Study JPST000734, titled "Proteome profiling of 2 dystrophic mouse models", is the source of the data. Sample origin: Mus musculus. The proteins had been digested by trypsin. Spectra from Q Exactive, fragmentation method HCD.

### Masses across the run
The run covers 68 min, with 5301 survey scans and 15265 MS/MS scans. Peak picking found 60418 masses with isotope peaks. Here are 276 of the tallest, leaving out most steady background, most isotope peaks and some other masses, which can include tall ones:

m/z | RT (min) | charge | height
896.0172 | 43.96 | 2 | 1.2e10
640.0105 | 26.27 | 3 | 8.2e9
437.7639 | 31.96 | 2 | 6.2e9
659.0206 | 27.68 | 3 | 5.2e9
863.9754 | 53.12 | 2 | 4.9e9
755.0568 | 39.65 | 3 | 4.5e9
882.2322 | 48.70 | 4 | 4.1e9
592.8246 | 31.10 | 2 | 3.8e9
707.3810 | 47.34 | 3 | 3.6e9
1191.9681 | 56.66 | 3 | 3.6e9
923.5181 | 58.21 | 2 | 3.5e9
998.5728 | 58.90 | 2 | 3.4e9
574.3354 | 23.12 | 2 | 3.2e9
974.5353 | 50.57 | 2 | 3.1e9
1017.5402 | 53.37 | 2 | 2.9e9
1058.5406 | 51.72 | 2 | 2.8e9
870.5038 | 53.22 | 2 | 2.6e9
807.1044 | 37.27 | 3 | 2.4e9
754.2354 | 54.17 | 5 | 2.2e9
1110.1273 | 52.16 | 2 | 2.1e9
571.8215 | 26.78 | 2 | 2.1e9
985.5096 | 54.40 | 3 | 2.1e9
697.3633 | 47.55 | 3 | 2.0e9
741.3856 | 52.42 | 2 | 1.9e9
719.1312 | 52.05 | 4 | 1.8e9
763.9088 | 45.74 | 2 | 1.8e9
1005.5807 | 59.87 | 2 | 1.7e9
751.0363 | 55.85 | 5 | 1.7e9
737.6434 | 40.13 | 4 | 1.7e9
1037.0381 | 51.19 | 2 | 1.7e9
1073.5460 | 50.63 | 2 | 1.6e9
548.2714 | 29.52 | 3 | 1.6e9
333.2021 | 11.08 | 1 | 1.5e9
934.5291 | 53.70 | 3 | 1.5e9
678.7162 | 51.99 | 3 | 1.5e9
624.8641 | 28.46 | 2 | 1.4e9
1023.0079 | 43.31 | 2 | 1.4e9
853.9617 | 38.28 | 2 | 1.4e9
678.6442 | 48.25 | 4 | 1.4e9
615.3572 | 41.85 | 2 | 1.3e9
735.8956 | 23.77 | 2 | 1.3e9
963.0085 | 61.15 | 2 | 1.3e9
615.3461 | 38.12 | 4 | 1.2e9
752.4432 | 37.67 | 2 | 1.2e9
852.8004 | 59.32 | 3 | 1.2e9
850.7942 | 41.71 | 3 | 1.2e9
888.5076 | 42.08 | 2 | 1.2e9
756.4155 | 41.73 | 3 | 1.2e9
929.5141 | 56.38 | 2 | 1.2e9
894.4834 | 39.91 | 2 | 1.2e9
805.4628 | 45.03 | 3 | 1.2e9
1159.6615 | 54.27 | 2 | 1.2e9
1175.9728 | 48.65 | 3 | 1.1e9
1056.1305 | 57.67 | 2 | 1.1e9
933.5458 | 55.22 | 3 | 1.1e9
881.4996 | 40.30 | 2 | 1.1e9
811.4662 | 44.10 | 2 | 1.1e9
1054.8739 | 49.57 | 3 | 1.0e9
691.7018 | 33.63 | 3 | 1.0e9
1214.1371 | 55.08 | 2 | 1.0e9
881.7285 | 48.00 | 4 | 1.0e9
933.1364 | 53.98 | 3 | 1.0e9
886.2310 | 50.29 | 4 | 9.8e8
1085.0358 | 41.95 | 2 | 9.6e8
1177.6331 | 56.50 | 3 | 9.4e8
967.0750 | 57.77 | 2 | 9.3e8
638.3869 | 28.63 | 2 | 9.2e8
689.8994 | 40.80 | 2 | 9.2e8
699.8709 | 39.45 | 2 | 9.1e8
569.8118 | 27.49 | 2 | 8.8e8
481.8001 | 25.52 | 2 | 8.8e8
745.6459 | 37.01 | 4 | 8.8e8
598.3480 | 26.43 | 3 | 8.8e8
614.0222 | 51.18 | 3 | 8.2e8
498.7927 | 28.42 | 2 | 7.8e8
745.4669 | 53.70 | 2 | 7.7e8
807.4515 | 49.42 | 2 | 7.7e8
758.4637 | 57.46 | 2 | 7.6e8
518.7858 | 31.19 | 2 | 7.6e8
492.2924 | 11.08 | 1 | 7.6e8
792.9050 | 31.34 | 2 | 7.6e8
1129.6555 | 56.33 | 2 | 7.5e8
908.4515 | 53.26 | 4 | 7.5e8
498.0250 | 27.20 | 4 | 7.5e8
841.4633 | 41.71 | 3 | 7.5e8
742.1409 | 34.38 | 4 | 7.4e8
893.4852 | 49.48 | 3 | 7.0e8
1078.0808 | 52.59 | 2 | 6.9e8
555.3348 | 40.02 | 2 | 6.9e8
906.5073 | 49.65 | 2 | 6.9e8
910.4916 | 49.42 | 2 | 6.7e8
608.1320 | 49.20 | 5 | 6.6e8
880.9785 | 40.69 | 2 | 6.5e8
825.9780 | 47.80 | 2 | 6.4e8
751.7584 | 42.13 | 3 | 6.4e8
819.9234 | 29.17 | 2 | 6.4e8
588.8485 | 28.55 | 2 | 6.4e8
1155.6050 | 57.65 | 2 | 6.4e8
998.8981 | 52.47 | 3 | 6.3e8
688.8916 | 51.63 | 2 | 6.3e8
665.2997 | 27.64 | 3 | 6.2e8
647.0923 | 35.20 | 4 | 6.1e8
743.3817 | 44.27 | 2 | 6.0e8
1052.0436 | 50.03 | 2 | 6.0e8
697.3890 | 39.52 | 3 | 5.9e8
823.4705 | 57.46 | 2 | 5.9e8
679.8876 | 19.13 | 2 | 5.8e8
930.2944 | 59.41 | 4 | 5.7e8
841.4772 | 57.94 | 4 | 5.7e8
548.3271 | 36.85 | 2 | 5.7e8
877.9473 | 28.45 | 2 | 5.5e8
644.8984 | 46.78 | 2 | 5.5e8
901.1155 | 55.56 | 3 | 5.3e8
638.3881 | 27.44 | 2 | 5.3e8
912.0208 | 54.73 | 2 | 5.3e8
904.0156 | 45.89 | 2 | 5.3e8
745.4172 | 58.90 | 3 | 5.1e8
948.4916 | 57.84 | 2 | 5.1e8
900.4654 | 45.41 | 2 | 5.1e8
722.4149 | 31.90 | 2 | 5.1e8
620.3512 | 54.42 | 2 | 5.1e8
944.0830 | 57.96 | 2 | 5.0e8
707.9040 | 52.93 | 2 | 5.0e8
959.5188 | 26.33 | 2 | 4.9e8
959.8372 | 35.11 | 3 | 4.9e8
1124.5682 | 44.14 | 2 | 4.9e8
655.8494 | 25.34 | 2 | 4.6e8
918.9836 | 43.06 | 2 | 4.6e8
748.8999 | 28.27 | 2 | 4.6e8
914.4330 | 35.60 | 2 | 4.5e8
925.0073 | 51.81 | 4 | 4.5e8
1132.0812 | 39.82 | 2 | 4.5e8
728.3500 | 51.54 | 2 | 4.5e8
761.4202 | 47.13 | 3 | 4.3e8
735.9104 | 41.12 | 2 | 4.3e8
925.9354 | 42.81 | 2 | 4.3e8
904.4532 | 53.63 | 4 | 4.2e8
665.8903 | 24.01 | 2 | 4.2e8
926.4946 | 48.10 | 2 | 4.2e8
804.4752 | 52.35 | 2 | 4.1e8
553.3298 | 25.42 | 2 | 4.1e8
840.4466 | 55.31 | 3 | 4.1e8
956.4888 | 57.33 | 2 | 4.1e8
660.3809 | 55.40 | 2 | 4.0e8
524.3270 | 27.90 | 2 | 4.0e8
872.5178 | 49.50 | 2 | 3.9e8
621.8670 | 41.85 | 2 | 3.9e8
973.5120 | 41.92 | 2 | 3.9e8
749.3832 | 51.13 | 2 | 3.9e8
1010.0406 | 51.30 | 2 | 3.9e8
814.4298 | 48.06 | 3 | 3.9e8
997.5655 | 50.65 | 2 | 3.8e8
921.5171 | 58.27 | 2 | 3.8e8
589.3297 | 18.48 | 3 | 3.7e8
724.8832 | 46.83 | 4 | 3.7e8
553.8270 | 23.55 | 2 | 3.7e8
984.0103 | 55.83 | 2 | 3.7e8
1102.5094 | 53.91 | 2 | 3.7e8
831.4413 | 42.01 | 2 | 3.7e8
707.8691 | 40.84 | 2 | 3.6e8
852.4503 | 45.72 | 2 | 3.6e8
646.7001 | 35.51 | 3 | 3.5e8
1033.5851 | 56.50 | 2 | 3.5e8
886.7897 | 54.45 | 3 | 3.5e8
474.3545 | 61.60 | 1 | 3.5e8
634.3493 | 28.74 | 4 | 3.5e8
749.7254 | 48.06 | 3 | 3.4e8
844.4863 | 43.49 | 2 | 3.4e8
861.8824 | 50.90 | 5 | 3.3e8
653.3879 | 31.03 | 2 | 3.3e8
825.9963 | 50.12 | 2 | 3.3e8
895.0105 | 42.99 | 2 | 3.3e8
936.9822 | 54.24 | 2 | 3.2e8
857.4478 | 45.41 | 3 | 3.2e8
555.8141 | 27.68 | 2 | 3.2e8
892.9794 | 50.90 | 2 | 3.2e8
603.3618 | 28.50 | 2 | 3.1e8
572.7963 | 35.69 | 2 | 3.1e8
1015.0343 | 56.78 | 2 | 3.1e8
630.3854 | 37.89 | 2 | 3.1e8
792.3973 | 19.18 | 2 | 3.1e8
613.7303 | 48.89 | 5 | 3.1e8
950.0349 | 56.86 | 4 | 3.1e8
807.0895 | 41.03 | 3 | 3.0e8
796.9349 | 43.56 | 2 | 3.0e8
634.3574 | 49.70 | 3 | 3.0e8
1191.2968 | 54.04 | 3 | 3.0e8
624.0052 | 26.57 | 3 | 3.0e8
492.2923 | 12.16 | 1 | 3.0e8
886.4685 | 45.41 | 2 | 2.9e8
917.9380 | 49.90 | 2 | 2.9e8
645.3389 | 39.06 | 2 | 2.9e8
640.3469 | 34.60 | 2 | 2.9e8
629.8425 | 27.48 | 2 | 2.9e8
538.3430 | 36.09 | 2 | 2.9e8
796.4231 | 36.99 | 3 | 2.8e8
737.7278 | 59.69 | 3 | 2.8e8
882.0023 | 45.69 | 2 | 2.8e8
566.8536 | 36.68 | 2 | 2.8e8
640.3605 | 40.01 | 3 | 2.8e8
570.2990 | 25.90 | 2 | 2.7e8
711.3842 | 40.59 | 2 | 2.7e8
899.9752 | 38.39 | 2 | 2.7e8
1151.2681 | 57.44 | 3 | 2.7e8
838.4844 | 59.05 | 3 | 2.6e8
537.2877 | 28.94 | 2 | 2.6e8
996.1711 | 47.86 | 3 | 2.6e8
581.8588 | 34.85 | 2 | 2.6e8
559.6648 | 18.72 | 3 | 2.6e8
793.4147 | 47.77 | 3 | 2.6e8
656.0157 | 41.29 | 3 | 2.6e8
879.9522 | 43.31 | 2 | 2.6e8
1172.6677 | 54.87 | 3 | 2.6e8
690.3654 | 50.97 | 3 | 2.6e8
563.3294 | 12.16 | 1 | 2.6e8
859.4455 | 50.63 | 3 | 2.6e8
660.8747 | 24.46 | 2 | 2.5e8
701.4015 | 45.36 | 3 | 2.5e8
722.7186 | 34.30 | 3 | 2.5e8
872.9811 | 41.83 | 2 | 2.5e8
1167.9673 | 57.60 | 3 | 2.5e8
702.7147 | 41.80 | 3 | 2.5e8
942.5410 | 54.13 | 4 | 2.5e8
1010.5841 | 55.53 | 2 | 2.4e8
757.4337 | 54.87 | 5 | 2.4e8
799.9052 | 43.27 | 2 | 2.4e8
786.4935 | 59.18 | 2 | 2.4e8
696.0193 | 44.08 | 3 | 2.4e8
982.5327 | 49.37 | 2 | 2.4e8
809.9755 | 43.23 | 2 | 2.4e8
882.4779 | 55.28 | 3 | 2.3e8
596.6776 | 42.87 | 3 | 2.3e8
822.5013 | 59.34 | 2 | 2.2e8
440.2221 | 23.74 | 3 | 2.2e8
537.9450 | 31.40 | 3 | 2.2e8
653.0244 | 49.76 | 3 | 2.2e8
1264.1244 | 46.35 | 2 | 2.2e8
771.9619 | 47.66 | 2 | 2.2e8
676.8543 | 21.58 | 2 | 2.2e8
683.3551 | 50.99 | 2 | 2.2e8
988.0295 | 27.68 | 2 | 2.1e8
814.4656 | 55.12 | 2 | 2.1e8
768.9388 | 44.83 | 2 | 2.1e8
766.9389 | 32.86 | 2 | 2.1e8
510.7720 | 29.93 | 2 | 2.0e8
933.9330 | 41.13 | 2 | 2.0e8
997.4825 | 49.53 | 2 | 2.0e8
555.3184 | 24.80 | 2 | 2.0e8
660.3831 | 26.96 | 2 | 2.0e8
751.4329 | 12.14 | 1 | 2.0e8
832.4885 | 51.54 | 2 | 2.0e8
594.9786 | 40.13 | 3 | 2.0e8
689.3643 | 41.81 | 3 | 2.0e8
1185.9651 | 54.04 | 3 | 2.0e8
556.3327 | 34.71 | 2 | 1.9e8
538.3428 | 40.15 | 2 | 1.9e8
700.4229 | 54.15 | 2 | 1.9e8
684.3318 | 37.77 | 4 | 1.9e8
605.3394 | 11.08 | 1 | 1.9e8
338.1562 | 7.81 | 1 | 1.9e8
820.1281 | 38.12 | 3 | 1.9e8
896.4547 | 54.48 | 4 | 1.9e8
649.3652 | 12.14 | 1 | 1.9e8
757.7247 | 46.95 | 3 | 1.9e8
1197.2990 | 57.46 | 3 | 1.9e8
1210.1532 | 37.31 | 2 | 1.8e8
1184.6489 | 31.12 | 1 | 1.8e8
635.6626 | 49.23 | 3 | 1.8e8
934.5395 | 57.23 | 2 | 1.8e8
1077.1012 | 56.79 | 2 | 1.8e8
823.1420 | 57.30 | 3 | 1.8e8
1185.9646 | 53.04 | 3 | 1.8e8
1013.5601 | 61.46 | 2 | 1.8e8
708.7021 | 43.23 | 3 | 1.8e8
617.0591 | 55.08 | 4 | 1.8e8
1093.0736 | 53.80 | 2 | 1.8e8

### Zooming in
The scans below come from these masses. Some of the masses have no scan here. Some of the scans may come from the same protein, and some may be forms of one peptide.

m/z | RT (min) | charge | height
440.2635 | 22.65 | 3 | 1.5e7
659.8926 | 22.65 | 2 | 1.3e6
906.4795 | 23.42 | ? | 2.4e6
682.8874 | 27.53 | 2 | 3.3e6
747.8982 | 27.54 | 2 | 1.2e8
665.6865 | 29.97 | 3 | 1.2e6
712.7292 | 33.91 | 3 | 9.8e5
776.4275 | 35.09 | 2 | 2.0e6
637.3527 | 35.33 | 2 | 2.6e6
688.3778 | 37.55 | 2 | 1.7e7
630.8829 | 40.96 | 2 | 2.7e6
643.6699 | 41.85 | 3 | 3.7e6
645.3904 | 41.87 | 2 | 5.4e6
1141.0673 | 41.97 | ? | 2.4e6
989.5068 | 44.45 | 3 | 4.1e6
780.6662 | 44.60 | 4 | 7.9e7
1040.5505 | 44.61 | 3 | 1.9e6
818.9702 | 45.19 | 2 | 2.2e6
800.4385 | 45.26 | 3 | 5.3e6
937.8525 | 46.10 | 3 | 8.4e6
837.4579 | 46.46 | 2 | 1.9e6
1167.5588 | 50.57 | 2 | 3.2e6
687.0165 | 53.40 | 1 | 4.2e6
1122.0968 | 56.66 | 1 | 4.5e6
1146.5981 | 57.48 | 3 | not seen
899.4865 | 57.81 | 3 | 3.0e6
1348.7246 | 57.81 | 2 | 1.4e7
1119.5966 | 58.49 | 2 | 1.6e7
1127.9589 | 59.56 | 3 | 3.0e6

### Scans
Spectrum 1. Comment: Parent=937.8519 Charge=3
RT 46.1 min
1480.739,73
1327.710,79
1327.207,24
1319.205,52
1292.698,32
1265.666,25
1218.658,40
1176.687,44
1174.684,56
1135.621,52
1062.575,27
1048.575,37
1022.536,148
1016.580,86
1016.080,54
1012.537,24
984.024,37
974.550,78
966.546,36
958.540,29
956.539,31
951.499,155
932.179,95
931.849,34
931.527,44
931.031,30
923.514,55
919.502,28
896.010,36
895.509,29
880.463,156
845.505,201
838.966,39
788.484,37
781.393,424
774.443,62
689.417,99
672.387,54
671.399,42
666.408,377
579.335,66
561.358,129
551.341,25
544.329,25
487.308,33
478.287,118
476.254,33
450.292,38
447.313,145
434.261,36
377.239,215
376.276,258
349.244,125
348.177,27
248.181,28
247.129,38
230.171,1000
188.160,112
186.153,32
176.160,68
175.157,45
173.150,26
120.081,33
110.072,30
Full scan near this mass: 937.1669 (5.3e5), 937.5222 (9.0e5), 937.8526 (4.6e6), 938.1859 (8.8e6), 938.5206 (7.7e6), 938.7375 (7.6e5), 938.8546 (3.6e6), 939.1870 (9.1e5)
Interpreted peaks: F immonium (120.08), tag ion (230.17), a1+ (349.24), y1+ (376.28), b1+ (377.24), y2+ (447.31), a2+ (450.29), b2+ (478.29), K[TMT6plex]E internal (487.31), y3-NH3+ (544.33), a3+ (551.34), y3+ (561.36), b3+ (579.34), y8++ (666.41), y4-NH3+ (672.39), y4+ (689.42), y10++ (774.44), b5+ (781.39), y5+ (788.48), y11++ (838.97), y6+ (845.51), b6+ (880.46), y12++ (895.51), y12++ 13C (896.01), b13++ (919.50), y13++ (931.03), y13++ 13C (931.53), parent-H2O+++ (931.85), parent-NH3+++ (932.18), b7+ (951.50), y7-H2O+ (956.54), y14++ (966.55), y7+ (974.55), b14++ (984.02), b15++ (1012.54), y15++ (1016.08), y15++ 13C (1016.58), b8+ (1022.54), b9+ (1135.62), b12+ (1480.74)
Sequence: [TMT6plex]-FTTSDVAAIETDK[TMT6plex]EGVQNAK[TMT6plex]
Confidence: 99%

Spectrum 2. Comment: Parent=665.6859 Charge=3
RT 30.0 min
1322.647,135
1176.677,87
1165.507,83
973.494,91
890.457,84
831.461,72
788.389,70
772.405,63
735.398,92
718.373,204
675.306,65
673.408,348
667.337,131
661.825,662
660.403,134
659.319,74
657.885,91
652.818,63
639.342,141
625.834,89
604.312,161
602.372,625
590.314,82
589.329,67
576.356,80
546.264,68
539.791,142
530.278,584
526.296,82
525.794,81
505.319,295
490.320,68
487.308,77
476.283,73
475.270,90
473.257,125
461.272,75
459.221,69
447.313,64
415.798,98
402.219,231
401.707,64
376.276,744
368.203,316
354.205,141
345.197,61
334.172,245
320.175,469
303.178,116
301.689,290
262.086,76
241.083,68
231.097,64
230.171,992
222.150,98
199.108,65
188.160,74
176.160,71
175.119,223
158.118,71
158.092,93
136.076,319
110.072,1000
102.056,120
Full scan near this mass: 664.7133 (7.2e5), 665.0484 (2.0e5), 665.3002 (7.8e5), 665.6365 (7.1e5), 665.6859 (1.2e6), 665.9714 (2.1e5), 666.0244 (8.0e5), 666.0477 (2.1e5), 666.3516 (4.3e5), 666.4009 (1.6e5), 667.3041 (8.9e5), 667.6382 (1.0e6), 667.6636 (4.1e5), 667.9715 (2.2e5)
Interpreted peaks: E immonium (102.06), Y immonium (136.08), b2++ (222.15), tag ion (230.17), TE internal (231.10), y3++ (301.69), RY internal (320.18), b4++ (368.20), y1+ (376.28), b6++ (475.27), y2-H2O+ (487.31), y2+ (505.32), b7++ (539.79), b3-NH3+ (589.33), y3+ (602.37), b8++ (604.31), b9-H2O++ (652.82), b9++ (661.83), y4+ (673.41), b4-NH3+ (718.37), b4+ (735.40), b5-NH3+ (831.46), b9+ (1322.65)
Sequence: [TMT6plex]-GRYEITEEDAPEK[TMT6plex]
Confidence: 99%

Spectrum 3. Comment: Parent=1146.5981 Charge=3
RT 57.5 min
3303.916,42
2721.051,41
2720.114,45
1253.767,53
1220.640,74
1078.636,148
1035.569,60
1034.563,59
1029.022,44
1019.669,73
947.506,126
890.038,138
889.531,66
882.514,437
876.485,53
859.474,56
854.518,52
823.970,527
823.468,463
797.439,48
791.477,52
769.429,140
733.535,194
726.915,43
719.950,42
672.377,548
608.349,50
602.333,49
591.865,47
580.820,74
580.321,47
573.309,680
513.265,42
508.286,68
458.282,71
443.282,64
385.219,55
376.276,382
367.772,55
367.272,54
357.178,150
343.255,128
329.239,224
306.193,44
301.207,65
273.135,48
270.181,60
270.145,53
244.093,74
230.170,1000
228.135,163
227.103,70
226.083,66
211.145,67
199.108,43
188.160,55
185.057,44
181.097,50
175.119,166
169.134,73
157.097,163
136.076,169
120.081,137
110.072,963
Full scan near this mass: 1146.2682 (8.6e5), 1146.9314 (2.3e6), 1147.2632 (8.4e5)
Interpreted peaks: H immonium (110.07), Y immonium (136.08), y1+ (175.12), PE-CO internal (199.11), PI internal (211.15), GGE-H2O internal (226.08), PE internal (227.10), tag ion (230.17), GGE internal (244.09), b1+ (329.24), GEGL internal (357.18), b2+ (458.28), y4+ (508.29), b3+ (573.31), b9++ (608.35), b4+ (672.38), b5+ (769.43), y7+ (791.48), a6+ (854.52), b6+ (882.51), y19++ (1029.02), y10+ (1034.56), y10+ 13C (1035.57), b8+ (1078.64), y11+ (1220.64)
Sequence: [TMT6plex]-VEDVPIPVHYPPESQQGLWGGEGLILGYR via the M+3 peak
Confidence: 50%
Could also be: [TMT6plex]-VEDVPIPVHYPPESQ[Deamidated]QGLWGGEGLILGYR via the M+2 peak, 20%; [TMT6plex]-VEDVPIPVHYPPESQQ[Deamidated]GLWGGEGLILGYR via the M+2 peak, 15%
Either deamidation, or the instrument picked a heavier isotope.

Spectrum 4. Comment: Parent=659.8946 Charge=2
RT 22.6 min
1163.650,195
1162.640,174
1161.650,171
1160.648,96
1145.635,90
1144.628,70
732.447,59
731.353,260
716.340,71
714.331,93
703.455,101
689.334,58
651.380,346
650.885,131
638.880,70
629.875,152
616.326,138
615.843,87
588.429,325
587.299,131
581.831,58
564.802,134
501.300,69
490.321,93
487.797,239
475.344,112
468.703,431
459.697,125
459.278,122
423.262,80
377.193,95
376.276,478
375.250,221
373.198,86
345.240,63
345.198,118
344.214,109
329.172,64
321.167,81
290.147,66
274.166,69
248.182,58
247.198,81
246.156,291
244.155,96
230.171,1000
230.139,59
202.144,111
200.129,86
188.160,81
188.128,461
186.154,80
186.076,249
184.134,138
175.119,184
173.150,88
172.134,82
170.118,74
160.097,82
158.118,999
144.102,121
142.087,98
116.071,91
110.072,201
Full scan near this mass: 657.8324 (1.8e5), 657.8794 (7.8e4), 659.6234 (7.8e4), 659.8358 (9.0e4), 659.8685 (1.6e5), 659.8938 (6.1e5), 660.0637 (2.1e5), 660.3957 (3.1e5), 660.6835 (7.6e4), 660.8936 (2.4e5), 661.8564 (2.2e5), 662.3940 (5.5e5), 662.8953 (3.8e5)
Interpreted peaks: tag ion (230.17), b1+ (345.20), y1+ (376.28), y2+ (475.34), y6++ (487.80), b2+ (501.30), y3+ (588.43), b3+ (616.33), parent-H2O++ (650.89), parent-NH3++ (651.38), y4+ (703.46), b4-NH3+ (714.33), b4+ (731.35)
Sequence: [TMT6plex]-DRDDIVK[TMT6plex]
Confidence: 99%

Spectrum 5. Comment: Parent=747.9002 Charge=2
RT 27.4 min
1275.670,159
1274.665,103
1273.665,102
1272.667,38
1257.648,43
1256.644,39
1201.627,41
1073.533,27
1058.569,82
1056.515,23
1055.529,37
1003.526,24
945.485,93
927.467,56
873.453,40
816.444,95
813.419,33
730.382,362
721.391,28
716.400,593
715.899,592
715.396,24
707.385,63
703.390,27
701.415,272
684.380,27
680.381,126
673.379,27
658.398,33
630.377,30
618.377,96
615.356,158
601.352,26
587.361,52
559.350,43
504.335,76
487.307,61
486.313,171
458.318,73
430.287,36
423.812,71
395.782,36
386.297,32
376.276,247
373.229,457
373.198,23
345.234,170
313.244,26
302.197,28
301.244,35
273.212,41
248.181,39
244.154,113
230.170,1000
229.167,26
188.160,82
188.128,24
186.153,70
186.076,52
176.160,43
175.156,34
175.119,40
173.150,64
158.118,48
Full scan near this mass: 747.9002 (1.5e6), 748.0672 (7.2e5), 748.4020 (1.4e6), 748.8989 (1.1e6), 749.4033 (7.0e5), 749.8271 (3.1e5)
Interpreted peaks: tag ion (230.17), a1+ (345.23), b1+ (373.23), y1+ (376.28), a2+ (458.32), b2+ (486.31), y2-NH3+ (487.31), y2+ (504.34), a3+ (587.36), y3-NH3+ (601.35), b3+ (615.36), y3+ (618.38), y4-CH4SO+ (701.42), parent-CH4SO++ (715.90), parent-CH4SO++ 13C (716.40), b4+ (730.38), b5-CH4SO+ (813.42), y5-CH4SO+ (816.44), b6-CH4SO+ (927.47), y6-CH4SO+ (945.49), b7-CH4SO+ (1055.53), y7-CH4SO+ (1058.57)
Sequence: [TMT6plex]-E[Methyl]LEDM[Oxidation]NQK[TMT6plex]
Confidence: 90%

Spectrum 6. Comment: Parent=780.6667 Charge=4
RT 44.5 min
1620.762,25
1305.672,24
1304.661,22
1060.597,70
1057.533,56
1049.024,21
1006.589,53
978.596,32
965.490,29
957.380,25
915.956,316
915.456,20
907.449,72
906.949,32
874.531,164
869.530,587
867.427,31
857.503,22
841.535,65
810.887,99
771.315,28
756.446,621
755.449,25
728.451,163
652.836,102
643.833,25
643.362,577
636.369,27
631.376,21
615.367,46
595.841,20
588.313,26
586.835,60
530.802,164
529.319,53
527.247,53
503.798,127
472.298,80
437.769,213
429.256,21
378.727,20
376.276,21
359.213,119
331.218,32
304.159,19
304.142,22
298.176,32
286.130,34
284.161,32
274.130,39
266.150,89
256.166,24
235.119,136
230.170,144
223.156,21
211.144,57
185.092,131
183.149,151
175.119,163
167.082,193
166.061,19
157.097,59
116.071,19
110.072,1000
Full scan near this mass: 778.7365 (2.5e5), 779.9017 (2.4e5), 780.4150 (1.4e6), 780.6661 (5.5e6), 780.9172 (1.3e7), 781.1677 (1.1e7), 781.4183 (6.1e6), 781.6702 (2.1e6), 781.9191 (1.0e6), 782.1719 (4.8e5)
Interpreted peaks: H immonium (110.07), PS-CO internal (157.10), PS-H2O internal (167.08), y1+ (175.12), PI-CO internal (183.15), PS internal (185.09), PI internal (211.14), tag ion (230.17), HP internal (235.12), PSV-H2O internal (266.15), PSV internal (284.16), PIS internal (298.18), y2+ (304.16), a1+ (331.22), b1+ (359.21), y5-NH3++ (429.26), y5++ (437.77), b2+ (472.30), b7++ (503.80), PISND internal (527.25), b3+ (529.32), y7++ (530.80), b9-H2O++ (586.84), y8++ (588.31), b9++ (595.84), a4+ (615.37), b10-H2O++ (636.37), b4+ (643.36), y9-H2O++ (643.83), y9++ (652.84), a5+ (728.45), b5+ (756.45), y12++ (810.89), a6+ (841.54), y5-NH3+ (857.50), y13++ (867.43), b6+ (869.53), y5+ (874.53), y14-H2O++ (906.95), y14-NH3++ (907.45), y14++ (915.96), y15++ (965.49), a7+ (978.60), b7+ (1006.59), y17-NH3++ (1049.02), y17++ (1057.53), y7+ (1060.60), y9+ (1304.66), y9+ 13C (1305.67), y12+ (1620.76)
Sequence: [TMT6plex]-EIGNLLHPSVPISNDEDADNK[TMT6plex]VER
Confidence: 99%

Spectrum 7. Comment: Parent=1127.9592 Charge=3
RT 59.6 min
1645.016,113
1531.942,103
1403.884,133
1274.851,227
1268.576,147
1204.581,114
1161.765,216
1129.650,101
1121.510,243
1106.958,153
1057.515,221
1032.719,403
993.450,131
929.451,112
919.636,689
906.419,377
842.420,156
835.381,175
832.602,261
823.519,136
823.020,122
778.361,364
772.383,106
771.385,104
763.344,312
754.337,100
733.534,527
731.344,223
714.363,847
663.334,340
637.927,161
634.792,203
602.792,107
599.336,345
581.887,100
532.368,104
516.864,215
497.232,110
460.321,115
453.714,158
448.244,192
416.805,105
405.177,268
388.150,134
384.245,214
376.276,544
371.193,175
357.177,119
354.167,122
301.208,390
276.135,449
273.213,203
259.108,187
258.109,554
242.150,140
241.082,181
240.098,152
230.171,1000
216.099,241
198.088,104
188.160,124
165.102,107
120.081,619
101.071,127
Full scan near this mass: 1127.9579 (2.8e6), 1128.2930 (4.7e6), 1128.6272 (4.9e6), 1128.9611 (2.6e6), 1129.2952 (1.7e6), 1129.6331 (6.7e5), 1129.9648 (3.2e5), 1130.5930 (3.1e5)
Interpreted peaks: Q immonium (101.07), F immonium (120.08), SQ-H2O internal (198.09), SQ internal (216.10), tag ion (230.17), QE-H2O internal (240.10), LQ internal (242.15), QE internal (258.11), a1+ (273.21), QF internal (276.14), b1+ (301.21), QEV internal (357.18), LQE internal (371.19), y1+ (376.28), b2-CH4SO+ (384.25), FQE internal (405.18), y3++ (416.81), b2+ (448.24), y4++ (460.32), y5++ (516.86), b4-CH4SO+ (599.34), y7++ (637.93), b4+ (663.33), b5-CH4SO+ (714.36), y2+ (733.53), b6-CH4SO+ (771.39), b5+ (778.36), y10++ (823.02), y10++ 13C (823.52), y3+ (832.60), b6+ (835.38), b7-CH4SO+ (842.42), b7+ (906.42), y4+ (919.64), b8-CH4SO+ (929.45), b8+ (993.45), y5+ (1032.72), b9-CH4SO+ (1057.52), b9+ (1121.51), y6+ (1161.77), b10-CH4SO+ (1204.58), b10+ (1268.58), y7+ (1274.85), y8+ (1403.88), y9+ (1531.94)
Sequence: [TMT6plex]-AM[Oxidation]SQDGASQFQEVILQELELSVK[TMT6plex]K[TMT6plex]
Confidence: 99%

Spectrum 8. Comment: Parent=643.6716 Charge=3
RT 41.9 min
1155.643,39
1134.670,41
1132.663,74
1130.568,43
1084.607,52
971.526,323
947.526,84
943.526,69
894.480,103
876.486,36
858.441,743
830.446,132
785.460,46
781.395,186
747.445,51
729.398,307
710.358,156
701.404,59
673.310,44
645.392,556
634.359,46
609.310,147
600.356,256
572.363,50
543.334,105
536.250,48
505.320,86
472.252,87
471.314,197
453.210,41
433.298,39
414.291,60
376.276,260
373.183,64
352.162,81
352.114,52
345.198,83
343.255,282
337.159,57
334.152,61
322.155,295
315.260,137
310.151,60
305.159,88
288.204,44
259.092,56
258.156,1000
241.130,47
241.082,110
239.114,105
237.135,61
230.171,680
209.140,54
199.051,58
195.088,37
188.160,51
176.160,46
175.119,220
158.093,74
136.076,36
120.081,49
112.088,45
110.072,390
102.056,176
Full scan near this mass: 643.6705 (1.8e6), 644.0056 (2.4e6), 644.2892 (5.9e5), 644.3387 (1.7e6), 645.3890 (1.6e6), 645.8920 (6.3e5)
Interpreted peaks: E immonium (102.06), H immonium (110.07), R-NH3 immonium (112.09), y1-NH3+ (158.09), y1+ (175.12), tag ion (230.17), y2-CH4SO+ (258.16), y5-CH4SO++ (305.16), ATH internal (310.15), a1+ (315.26), y2+ (322.16), y5++ (337.16), b1+ (343.26), HVD internal (352.16), y3-CH4SO+ (373.18), THVD internal (453.21), b2+ (471.31), y4-CH4SO+ (472.25), y4+ (536.25), a3+ (572.36), b3+ (600.36), y5-CH4SO+ (609.31), y5+ (673.31), a4+ (701.40), y6-CH4SO+ (710.36), b4+ (729.40), y7-CH4SO+ (781.40), a5+ (830.45), b5+ (858.44), y8-CH4SO+ (894.48), a6+ (943.53), b6+ (971.53), b7+ (1084.61), b8+ (1155.64)
Sequence: [TMT6plex]-LQEEELLATHVDM[Oxidation]R
Confidence: 99%

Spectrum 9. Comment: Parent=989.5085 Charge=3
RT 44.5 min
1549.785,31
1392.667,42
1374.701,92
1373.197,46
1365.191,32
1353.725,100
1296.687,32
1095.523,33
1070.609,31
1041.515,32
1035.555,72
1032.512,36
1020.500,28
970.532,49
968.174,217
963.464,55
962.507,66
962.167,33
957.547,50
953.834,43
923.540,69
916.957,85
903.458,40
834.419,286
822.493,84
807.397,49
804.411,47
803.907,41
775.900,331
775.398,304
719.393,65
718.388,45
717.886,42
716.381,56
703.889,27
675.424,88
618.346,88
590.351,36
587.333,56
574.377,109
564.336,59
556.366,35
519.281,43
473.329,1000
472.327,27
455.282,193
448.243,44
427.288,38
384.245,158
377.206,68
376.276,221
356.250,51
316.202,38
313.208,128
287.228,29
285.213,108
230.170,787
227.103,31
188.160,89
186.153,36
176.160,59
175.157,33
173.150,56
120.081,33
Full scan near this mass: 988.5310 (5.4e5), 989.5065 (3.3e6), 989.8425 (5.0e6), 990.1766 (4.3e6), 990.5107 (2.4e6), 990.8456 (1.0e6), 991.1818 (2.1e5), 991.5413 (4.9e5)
Interpreted peaks: F immonium (120.08), tag ion (230.17), y1+ (376.28), b1+ (377.21), b2-CH4SO+ (384.25), b2+ (448.24), b3-CH4SO+ (455.28), y2+ (473.33), b3+ (519.28), y3-H2O+ (556.37), y3+ (574.38), GGK[TMT6plex]D internal (587.33), b4-CH4SO+ (618.35), y4+ (675.42), b5-CH4SO+ (719.39), b11++ (807.40), y5+ (822.49), b6-CH4SO+ (834.42), y6+ (923.54), b7-CH4SO+ (963.46), parent-CH4SO+++ (968.17), y14++ (970.53), y7+ (1070.61), y10+ (1353.73), b11-CH4SO+ (1549.79)
Sequence: [TMT6plex]-M[Oxidation]AAYTDEGGK[TMT6plex]DGPEFTFTTPK[TMT6plex]
Confidence: 99%

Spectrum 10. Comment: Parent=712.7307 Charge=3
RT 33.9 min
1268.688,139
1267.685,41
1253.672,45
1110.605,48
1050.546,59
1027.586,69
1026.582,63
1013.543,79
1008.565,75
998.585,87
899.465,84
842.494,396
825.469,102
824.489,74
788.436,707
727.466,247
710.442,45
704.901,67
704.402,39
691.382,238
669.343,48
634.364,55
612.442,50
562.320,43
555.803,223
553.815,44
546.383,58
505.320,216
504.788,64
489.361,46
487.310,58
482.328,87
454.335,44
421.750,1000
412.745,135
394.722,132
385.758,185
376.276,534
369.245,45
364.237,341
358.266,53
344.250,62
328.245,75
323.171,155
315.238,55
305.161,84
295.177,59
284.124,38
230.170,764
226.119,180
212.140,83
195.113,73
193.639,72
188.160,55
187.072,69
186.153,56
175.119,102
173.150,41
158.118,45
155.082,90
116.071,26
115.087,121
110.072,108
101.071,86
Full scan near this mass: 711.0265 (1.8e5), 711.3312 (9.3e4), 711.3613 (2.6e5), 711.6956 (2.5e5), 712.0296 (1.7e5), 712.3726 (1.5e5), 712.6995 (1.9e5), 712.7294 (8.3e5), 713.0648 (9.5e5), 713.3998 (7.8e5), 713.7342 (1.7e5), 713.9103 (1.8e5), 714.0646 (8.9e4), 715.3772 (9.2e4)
Interpreted peaks: Q immonium (101.07), PG internal (155.08), GE internal (187.07), b1++ (193.64), PP internal (195.11), PQ internal (226.12), tag ion (230.17), PGE internal (284.12), PPQ internal (323.17), y1-H2O+ (358.27), b4++ (364.24), y1+ (376.28), y5++ (394.72), b5-H2O++ (412.75), b5++ (421.75), b2-NH3+ (482.33), y2-H2O+ (487.31), b7-H2O++ (504.79), y2+ (505.32), y8++ (555.80), b8++ (562.32), b3+ (612.44), y3+ (634.36), y4+ (691.38), b4-NH3+ (710.44), b4+ (727.47), y5+ (788.44), b5-H2O+ (824.49), b5-NH3+ (825.47), b5+ (842.49), y6-NH3+ (899.47), a7+ (998.59), b7-H2O+ (1008.57), y7+ (1013.54), b7+ (1026.58), b7+ 13C (1027.59), y8+ (1110.61)
Sequence: [TMT6plex]-RILDDPSPPQPGEEK[TMT6plex]
Confidence: 99%

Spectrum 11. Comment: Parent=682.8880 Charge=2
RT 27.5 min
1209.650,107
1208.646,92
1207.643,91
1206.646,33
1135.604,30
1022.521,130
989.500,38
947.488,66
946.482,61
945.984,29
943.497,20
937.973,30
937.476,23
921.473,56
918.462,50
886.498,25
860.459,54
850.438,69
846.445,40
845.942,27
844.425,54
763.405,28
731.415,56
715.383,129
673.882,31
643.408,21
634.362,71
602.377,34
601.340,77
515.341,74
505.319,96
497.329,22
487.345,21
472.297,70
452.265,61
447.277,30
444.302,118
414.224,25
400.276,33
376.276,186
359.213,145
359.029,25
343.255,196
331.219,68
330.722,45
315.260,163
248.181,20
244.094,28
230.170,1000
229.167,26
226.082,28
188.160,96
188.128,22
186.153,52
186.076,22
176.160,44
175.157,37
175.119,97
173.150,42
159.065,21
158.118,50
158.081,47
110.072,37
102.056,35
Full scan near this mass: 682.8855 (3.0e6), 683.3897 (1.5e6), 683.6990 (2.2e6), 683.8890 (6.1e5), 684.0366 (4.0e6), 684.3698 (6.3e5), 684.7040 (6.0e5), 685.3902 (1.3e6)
Interpreted peaks: E immonium (102.06), tag ion (230.17), a1+ (315.26), b1+ (343.26), y1+ (376.28), b2+ (444.30), a3+ (487.35), b3-H2O+ (497.33), y2+ (505.32), b3+ (515.34), b4+ (602.38), y3+ (634.36), parent-H2O++ (673.88), b5+ (731.42), y4+ (763.41), y5+ (850.44), b6+ (860.46), y6+ (921.47), b7+ (989.50), y7+ (1022.52)
Sequence: [TMT6plex]-ITASEEEK[TMT6plex]
Confidence: 99%

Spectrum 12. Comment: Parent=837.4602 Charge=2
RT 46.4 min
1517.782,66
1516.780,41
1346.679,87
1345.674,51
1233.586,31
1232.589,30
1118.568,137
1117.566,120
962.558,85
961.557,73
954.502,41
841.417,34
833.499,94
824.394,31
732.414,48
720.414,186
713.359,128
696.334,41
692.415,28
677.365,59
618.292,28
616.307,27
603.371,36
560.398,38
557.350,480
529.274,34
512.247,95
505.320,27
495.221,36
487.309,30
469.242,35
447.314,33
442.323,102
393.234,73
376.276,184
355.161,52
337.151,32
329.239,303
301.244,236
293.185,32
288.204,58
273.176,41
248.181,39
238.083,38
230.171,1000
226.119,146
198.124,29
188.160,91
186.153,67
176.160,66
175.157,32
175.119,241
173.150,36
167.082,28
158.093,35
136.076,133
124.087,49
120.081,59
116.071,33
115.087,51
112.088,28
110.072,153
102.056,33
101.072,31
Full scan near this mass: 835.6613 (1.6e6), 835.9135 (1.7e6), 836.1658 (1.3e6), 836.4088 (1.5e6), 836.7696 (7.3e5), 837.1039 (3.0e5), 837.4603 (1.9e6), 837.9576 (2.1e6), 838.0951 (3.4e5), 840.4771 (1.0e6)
Interpreted peaks: Q immonium (101.07), E immonium (102.06), R-NH3 immonium (112.09), Y immonium (136.08), y1-NH3+ (158.09), y1+ (175.12), QP-CO internal (198.12), QP internal (226.12), tag ion (230.17), a1+ (301.24), b1+ (329.24), PQE-H2O internal (337.15), PQE internal (355.16), b2+ (442.32), y8-NH3++ (469.24), y4-NH3+ (512.25), y4+ (529.27), b3+ (557.35), y5+ (616.31), a4+ (692.42), y6-NH3+ (696.33), y6+ (713.36), b4+ (720.41), y7-NH3+ (824.39), b5+ (833.50), y7+ (841.42), y8+ (954.50), b6+ (961.56), b6+ 13C (962.56), y9+ (1117.57), y9+ 13C (1118.57), y10+ (1232.59), y10+ 13C (1233.59), y11+ (1345.67)
Sequence: [TMT6plex]-VLDYIQPSPQER
Confidence: 99%

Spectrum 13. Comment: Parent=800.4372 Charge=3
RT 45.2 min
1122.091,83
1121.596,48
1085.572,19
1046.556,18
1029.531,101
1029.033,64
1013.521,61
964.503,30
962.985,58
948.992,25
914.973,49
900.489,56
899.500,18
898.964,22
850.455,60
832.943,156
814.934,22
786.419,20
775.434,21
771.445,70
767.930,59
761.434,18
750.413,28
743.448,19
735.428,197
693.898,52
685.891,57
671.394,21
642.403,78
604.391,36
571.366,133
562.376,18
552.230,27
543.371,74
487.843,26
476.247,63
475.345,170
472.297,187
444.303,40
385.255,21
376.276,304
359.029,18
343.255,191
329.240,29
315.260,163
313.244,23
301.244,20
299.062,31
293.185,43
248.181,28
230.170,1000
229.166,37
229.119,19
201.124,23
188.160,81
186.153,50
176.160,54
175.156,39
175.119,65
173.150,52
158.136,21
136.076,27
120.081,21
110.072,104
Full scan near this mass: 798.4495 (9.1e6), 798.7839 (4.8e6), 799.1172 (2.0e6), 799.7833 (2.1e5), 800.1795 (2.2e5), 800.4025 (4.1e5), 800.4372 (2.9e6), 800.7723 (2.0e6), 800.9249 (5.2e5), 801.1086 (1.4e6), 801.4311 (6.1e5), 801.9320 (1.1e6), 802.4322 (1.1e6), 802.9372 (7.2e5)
Interpreted peaks: none
Sequence: not identified

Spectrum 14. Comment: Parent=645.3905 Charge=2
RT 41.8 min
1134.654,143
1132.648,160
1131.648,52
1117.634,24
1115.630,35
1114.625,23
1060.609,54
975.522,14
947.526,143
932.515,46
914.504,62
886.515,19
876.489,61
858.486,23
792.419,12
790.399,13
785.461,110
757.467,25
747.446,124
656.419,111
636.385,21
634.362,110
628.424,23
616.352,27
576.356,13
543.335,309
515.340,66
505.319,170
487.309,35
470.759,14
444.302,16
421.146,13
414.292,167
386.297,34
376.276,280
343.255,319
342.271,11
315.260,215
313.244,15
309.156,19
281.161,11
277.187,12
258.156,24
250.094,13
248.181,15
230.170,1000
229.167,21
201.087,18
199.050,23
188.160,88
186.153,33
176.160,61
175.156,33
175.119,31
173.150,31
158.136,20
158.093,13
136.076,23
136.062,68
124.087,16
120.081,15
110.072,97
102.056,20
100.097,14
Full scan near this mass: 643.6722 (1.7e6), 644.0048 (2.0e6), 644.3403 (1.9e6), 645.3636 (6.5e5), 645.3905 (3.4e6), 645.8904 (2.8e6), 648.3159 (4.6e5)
Interpreted peaks: E immonium (102.06), AE internal (201.09), tag ion (230.17), a1+ (315.26), b1+ (343.26), y1+ (376.28), a2+ (386.30), b2+ (414.29), y2-H2O+ (487.31), y2+ (505.32), a3+ (515.34), b3+ (543.34), y3-H2O+ (616.35), a4+ (628.42), y3+ (634.36), parent-H2O++ (636.39), b4+ (656.42), y4+ (747.45), a5+ (757.47), b5+ (785.46), y5+ (876.49), a6+ (886.52), b6+ (914.50), y6+ (947.53)
Sequence: [TMT6plex]-LAELEEK[TMT6plex]
Confidence: 50%
Could also be: [TMT6plex]-IAELEEK[TMT6plex], 50%
The sequence fits with Ile and with Leu.

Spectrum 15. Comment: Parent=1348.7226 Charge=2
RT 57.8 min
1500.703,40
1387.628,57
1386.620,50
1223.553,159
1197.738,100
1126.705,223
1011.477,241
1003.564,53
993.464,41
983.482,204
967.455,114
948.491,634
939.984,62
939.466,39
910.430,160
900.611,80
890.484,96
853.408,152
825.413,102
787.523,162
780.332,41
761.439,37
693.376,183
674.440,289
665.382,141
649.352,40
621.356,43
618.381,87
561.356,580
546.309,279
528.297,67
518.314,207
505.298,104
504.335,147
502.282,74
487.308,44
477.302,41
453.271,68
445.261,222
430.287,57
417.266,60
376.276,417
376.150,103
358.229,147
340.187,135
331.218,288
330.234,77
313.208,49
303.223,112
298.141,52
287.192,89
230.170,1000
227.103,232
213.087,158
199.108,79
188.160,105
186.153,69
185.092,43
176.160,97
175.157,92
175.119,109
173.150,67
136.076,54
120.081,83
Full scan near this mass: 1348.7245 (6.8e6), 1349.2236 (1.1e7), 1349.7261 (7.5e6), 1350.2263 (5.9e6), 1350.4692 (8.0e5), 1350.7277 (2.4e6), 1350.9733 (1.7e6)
Interpreted peaks: F immonium (120.08), Y immonium (136.08), PD-CO internal (185.09), TP internal (199.11), PD internal (213.09), PE internal (227.10), tag ion (230.17), APE internal (298.14), a1+ (303.22), b1+ (331.22), PEI internal (340.19), PDY internal (376.15), y1+ (376.28), a2+ (417.27), b2+ (445.26), PEIL internal (453.27), y2-NH3+ (487.31), y2+ (504.34), a3+ (518.31), b3-H2O+ (528.30), b3+ (546.31), y3+ (561.36), a4+ (665.38), y4+ (674.44), b4+ (693.38), y5+ (787.52), a5+ (825.41), b5+ (853.41), y6+ (900.61), b6+ (910.43), a7+ (983.48), b7-H2O+ (993.46), b7+ (1011.48), y8+ (1126.71), y9+ (1197.74), b9+ (1223.55), b10+ (1386.62), b10+ 13C (1387.63)
Sequence: [TMT6plex]-TNTFC[Carbamidomethyl]GTPDYIAPEILLGQK[TMT6plex]
Confidence: 99%

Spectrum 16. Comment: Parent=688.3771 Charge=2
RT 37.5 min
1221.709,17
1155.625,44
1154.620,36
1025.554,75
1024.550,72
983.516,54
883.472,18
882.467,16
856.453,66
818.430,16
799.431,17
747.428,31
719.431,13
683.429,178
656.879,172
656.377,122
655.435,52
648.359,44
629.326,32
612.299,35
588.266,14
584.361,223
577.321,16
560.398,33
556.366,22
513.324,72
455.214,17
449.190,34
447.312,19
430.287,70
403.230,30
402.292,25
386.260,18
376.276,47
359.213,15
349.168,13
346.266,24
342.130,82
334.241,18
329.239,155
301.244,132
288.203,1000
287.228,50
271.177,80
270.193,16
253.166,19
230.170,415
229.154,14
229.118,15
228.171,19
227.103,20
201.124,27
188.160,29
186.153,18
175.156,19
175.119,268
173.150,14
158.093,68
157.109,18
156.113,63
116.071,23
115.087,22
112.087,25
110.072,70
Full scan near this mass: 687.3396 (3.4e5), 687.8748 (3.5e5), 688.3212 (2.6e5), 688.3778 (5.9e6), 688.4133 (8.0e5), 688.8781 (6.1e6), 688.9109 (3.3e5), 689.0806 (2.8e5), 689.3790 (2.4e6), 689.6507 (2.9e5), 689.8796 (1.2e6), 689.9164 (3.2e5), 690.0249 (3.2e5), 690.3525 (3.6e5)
Interpreted peaks: R-NH3 immonium (112.09), y1-H2O+ (157.11), y1-NH3+ (158.09), y1+ (175.12), DL-CO internal (201.12), PE internal (227.10), DL internal (229.12), tag ion (230.17), y2-H2O+ (270.19), y2-NH3+ (271.18), y2+ (288.20), a1+ (301.24), b1+ (329.24), PED internal (342.13), a2+ (402.29), y3+ (403.23), b2+ (430.29), PEDL internal (455.21), b3-CH4SO+ (513.32), b3+ (577.32), b4-CH4SO+ (584.36), y5-NH3+ (612.30), y5+ (629.33), b4+ (648.36), parent-CH4SO++ (656.38), parent-CH4SO++ 13C (656.88), b5-CH4SO+ (683.43), a5+ (719.43), b5+ (747.43), y7+ (799.43), y8-CH4SO+ (882.47), y8-CH4SO+ 13C (883.47), y9-CH4SO+ (983.52), b8-CH4SO+ (1024.55), b8-CH4SO+ 13C (1025.55)
Sequence: [TMT6plex]-VTM[Oxidation]AVPEDLR
Confidence: 99%

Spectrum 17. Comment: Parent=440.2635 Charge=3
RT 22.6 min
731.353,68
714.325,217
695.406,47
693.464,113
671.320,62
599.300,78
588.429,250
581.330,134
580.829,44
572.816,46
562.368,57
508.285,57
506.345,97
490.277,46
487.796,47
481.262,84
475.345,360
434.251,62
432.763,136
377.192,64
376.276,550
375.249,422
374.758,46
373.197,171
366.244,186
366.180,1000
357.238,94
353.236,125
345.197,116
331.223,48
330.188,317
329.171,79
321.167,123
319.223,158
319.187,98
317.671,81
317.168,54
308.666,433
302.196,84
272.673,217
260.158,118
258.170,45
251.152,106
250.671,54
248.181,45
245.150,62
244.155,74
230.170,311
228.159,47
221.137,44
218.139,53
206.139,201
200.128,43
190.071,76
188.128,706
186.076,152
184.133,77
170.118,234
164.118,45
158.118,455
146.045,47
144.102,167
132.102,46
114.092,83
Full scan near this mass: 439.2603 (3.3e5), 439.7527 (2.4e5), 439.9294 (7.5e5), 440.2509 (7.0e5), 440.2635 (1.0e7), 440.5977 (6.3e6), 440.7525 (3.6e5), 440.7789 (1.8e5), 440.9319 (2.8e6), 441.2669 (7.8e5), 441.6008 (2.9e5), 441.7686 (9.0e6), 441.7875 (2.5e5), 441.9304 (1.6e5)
Same neutral mass as scan 4, in a different charge state and at about the same time. The peaks in common include that scan's b1+, b4+, y1+, y2+, y3+ and y6++.
Interpreted peaks: tag ion (230.17), b2++ (251.15), b3++ (308.67), b1+ (345.20), b4++ (366.18), y1+ (376.28), y2+ (475.35), y6++ (487.80), y3+ (588.43), b3-NH3+ (599.30), b4-NH3+ (714.33), b4+ (731.35)
Sequence: [TMT6plex]-DRDDIVK[TMT6plex]
Confidence: 99%

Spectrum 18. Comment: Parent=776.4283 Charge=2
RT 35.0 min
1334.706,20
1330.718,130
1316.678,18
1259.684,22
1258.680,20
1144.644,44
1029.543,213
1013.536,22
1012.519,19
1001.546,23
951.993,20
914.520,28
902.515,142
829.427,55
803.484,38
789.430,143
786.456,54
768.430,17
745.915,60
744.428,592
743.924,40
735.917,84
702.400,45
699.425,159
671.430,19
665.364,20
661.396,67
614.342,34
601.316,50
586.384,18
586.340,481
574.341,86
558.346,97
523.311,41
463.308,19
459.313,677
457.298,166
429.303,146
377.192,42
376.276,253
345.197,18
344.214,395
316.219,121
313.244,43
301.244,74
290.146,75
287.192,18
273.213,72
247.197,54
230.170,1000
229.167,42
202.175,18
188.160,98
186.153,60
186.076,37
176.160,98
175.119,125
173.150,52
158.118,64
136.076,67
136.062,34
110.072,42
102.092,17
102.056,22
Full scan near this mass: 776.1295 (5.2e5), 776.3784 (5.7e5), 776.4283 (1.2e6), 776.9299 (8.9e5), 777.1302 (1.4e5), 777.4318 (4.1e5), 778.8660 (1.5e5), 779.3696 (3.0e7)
Interpreted peaks: E immonium (102.06), tag ion (230.17), a1+ (316.22), b1+ (344.21), y1+ (376.28), a2+ (429.30), b2+ (457.30), y2-CH4SO+ (459.31), y2+ (523.31), a3+ (558.35), y3-CH4SO+ (574.34), b3+ (586.34), a4+ (671.43), b4+ (699.43), y4-CH4SO+ (702.40), parent-CH4SO++ (744.43), b5+ (786.46), y5-CH4SO+ (789.43), y6-CH4SO+ (902.52), b6+ (914.52), a7+ (1001.55), b7-NH3+ (1012.52), b7+ (1029.54), y8-CH4SO+ (1144.64)
Sequence: [TMT6plex]-NLELSQDM[Oxidation]K[TMT6plex]
Confidence: 99%

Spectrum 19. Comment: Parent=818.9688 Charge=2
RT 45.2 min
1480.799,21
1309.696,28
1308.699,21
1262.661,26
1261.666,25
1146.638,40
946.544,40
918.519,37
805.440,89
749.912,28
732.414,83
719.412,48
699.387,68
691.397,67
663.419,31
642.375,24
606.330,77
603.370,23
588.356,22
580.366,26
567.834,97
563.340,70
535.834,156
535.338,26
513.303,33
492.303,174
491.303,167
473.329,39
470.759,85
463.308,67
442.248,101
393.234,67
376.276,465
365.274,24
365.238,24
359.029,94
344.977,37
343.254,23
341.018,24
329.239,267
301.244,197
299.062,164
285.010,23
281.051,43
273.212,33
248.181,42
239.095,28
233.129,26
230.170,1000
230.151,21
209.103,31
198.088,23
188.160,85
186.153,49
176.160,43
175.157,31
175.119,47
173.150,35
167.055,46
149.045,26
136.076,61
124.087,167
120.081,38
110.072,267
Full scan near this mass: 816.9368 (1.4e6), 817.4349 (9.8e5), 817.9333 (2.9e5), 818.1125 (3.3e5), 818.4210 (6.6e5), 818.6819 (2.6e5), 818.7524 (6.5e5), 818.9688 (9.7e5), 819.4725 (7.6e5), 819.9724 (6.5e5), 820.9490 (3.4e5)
Interpreted peaks: Y immonium (136.08), tag ion (230.17), a1+ (301.24), b1+ (329.24), y1+ (376.28), y2+ (491.30), b2+ (492.30), b3+ (563.34), y3+ (606.33), b4+ (691.40), y4+ (719.41), b5+ (805.44), b6+ (918.52), y6+ (946.54), b8+ (1146.64), b9+ (1261.67), b9+ 13C (1262.66), y9+ (1308.70), y9+ 13C (1309.70)
Sequence: [TMT6plex]-VYAQNLIDDK[TMT6plex]
Confidence: 99%

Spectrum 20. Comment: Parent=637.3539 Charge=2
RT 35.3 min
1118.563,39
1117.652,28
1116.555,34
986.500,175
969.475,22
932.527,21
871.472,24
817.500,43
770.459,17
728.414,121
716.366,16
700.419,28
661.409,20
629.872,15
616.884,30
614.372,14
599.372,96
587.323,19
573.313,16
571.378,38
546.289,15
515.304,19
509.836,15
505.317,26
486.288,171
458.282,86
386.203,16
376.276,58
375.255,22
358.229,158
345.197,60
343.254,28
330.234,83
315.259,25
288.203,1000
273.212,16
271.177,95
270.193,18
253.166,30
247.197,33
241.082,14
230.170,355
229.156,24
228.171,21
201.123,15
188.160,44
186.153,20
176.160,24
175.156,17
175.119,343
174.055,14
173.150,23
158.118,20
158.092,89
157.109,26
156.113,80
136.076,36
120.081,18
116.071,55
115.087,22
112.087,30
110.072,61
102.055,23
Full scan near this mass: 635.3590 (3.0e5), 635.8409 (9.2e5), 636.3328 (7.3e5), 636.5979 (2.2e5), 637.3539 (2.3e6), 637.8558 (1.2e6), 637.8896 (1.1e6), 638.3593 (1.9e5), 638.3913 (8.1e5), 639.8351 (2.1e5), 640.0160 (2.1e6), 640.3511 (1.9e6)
Interpreted peaks: E immonium (102.06), R-NH3 immonium (112.09), y1-H2O+ (157.11), y1-NH3+ (158.09), y1+ (175.12), tag ion (230.17), y2-H2O+ (270.19), y2-NH3+ (271.18), y2+ (288.20), a1+ (330.23), b1+ (358.23), y3-NH3+ (386.20), b2+ (486.29), y4+ (546.29), a3+ (571.38), b3+ (599.37), a4+ (700.42), b4+ (728.41), b5+ (871.47), b6-NH3+ (969.48), b6+ (986.50)
Sequence: [TMT6plex]-QQLEE[Methyl]DLR
Confidence: 90%

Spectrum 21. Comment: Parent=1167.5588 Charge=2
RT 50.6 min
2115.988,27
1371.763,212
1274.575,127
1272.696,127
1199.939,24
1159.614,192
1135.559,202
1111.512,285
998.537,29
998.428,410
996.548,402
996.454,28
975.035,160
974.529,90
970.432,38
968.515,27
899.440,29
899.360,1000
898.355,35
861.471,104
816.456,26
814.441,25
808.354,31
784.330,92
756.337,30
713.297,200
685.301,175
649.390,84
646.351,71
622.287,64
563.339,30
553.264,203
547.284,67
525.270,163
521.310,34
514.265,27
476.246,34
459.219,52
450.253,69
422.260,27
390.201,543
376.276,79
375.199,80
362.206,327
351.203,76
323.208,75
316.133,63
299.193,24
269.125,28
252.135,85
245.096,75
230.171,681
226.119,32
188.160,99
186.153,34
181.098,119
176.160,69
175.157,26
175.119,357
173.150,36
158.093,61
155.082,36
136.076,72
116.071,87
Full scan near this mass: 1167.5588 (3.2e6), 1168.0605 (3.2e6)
Interpreted peaks: Y immonium (136.08), y1-NH3+ (158.09), y1+ (175.12), tag ion (230.17), PM[Oxidation] internal (245.10), PM[Oxidation]A internal (316.13), a1+ (362.21), y3+ (375.20), b1+ (390.20), y4-NH3+ (459.22), y4+ (476.25), a2+ (525.27), y5+ (547.28), b2+ (553.26), y6+ (646.35), a3+ (685.30), b3+ (713.30), a4+ (756.34), b4+ (784.33), y8+ (816.46), b5+ (899.36), a6+ (970.43), y10-CH4SO+ (996.55), b6+ (998.43), b7+ (1111.51), parent-CH4SO++ (1135.56), y11-CH4SO+ (1159.61), y12-CH4SO+ (1272.70), b8+ (1274.58), y13-CH4SO+ (1371.76)
Sequence: [TMT6plex]-C[Carbamidomethyl]YC[Carbamidomethyl]ADVIYPM[Oxidation]AVVATAER
Confidence: 99%

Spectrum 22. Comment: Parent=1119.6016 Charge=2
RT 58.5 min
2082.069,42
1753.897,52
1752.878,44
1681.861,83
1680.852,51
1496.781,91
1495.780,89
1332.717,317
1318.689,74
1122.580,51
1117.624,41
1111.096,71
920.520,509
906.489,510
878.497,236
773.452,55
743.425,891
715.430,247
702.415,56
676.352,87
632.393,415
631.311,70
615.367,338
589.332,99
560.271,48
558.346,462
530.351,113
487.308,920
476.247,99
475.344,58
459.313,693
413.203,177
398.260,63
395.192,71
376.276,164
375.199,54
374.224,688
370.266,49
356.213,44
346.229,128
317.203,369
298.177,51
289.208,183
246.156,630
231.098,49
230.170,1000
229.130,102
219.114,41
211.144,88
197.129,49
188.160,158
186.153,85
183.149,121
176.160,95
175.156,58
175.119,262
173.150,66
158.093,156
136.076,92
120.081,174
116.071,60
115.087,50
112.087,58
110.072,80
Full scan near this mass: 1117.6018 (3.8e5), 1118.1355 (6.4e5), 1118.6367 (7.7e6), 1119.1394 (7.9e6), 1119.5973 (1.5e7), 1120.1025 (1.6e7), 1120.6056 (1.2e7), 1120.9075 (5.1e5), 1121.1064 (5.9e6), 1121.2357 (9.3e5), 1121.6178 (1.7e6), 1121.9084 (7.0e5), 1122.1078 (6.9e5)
Interpreted peaks: R-NH3 immonium (112.09), F immonium (120.08), Y immonium (136.08), y1-NH3+ (158.09), y1+ (175.12), PL-CO internal (183.15), PL internal (211.14), FA internal (219.11), y2-NH3+ (229.13), tag ion (230.17), TE internal (231.10), y2+ (246.16), a1+ (289.21), PLS internal (298.18), b1+ (317.20), a2+ (346.23), b2-H2O+ (356.21), b2+ (374.22), y3+ (375.20), PLSD internal (413.20), a3+ (459.31), y4+ (476.25), b3+ (487.31), a4+ (530.35), b4+ (558.35), PLSDF internal (560.27), y5+ (589.33), b5+ (615.37), PLSDFA internal (631.31), y6+ (702.42), a6+ (715.43), b6+ (743.43), y7+ (773.45), a7+ (878.50), b7+ (906.49), y8+ (920.52), parent-NH3++ (1111.10), y10+ (1122.58), b11+ (1318.69), y12+ (1332.72), y13+ (1495.78), y13+ 13C (1496.78), y15+ (1680.85), y15+ 13C (1681.86)
Sequence: [TMT6plex]-SGLAGQYPLSDFALLTEAR
Confidence: 99%

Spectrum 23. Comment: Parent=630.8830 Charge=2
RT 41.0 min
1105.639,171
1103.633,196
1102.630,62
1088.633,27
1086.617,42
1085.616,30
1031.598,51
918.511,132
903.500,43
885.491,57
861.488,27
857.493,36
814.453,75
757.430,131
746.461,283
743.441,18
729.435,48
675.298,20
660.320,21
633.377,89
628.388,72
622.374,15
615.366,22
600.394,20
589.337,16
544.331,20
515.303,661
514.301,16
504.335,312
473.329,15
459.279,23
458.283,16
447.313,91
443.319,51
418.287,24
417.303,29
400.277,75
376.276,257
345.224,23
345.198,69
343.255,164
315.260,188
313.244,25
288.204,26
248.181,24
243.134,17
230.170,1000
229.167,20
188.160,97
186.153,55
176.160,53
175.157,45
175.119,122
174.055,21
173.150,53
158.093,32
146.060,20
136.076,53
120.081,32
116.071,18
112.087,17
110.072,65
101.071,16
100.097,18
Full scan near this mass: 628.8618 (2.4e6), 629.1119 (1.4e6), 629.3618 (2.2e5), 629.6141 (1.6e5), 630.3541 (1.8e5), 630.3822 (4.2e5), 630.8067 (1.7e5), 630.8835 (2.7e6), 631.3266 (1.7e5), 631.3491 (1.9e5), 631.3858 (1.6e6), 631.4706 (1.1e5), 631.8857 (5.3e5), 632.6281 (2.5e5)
Interpreted peaks: tag ion (230.17), LE internal (243.13), a1+ (315.26), b1+ (343.26), y1+ (376.28), b2+ (400.28), y2+ (447.31), y3+ (504.34), b3+ (515.30), a4+ (600.39), y4-H2O+ (615.37), parent-NH3++ (622.37), b4+ (628.39), y4+ (633.38), y5-NH3+ (729.44), y5+ (746.46), b5+ (757.43), b6+ (814.45), a7+ (857.49), y6+ (861.49), b7+ (885.49), y7+ (918.51)
Sequence: [TMT6plex]-LGDLEGAK[TMT6plex]
Confidence: 99%

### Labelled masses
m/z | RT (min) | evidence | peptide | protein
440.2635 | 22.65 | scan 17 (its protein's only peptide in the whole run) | [TMT6plex]-DRDDIVK[TMT6plex] | Atp2b1 (rests on one peptide)
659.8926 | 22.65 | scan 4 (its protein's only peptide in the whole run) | [TMT6plex]-DRDDIVK[TMT6plex] | Atp2b1 (rests on one peptide)
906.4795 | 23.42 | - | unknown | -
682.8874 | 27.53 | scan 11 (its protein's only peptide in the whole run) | [TMT6plex]-ITASEEEK[TMT6plex] | Xirp2 (rests on one peptide)
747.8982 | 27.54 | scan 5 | [TMT6plex]-E[Methyl]LEDM[Oxidation]NQK[TMT6plex] | Tnni2
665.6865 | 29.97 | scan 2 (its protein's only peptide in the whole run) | [TMT6plex]-GRYEITEEDAPEK[TMT6plex] | Phax (rests on one peptide)
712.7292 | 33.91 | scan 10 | [TMT6plex]-RILDDPSPPQPGEEK[TMT6plex] | Cpt1b
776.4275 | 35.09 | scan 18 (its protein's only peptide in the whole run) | [TMT6plex]-NLELSQDM[Oxidation]K[TMT6plex] | Ppp1r21 (rests on one peptide)
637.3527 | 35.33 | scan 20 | [TMT6plex]-QQLEE[Methyl]DLR | Cacna1s
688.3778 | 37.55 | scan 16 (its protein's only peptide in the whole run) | [TMT6plex]-VTM[Oxidation]AVPEDLR | Fxr2 (rests on one peptide)
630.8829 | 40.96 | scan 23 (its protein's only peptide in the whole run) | [TMT6plex]-LGDLEGAK[TMT6plex] | Ptcd1 (rests on one peptide)
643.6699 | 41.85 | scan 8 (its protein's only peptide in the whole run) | [TMT6plex]-LQEEELLATHVDM[Oxidation]R | Ccdc50 (rests on one peptide)
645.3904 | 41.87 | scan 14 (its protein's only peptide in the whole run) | [TMT6plex]-LAELEEK[TMT6plex] (I or L uncertain) | Patl1 (or a close relative) (rests on one peptide)
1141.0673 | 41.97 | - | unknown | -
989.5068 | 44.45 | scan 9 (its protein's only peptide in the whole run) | [TMT6plex]-M[Oxidation]AAYTDEGGK[TMT6plex]DGPEFTFTTPK[TMT6plex] | Il6st (rests on one peptide)
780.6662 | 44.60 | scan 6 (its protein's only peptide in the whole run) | [TMT6plex]-EIGNLLHPSVPISNDEDADNK[TMT6plex]VER | Sars1 (rests on one peptide)
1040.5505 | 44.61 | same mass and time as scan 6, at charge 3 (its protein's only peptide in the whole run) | [TMT6plex]-EIGNLLHPSVPISNDEDADNK[TMT6plex]VER | Sars1 (rests on one peptide)
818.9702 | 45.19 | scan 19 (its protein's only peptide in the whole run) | [TMT6plex]-VYAQNLIDDK[TMT6plex] | Shank3 (rests on one peptide)
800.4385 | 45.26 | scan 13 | unknown | -
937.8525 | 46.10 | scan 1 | [TMT6plex]-FTTSDVAAIETDK[TMT6plex]EGVQNAK[TMT6plex] | Hk1
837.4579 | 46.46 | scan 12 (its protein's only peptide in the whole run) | [TMT6plex]-VLDYIQPSPQER | Rbm6 (rests on one peptide)
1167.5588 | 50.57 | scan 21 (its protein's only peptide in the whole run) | [TMT6plex]-C[Carbamidomethyl]YC[Carbamidomethyl]ADVIYPM[Oxidation]AVVATAER | Rae1 (rests on one peptide)
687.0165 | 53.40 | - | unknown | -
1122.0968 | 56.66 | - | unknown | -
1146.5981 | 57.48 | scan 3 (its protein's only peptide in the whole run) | [TMT6plex]-VEDVPIPVHYPPESQQGLWGGEGLILGYR via the M+3 peak (uncertain) | Mrpl28 (rests on one peptide)
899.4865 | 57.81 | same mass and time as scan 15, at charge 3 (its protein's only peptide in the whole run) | [TMT6plex]-TNTFC[Carbamidomethyl]GTPDYIAPEILLGQK[TMT6plex] | Prkcq (rests on one peptide)
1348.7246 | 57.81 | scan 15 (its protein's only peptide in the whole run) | [TMT6plex]-TNTFC[Carbamidomethyl]GTPDYIAPEILLGQK[TMT6plex] | Prkcq (rests on one peptide)
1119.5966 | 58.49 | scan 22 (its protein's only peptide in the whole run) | [TMT6plex]-SGLAGQYPLSDFALLTEAR | Man2a2 (rests on one peptide)
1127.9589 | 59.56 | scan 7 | [TMT6plex]-AM[Oxidation]SQDGASQFQEVILQELELSVK[TMT6plex]K[TMT6plex] | Ugp2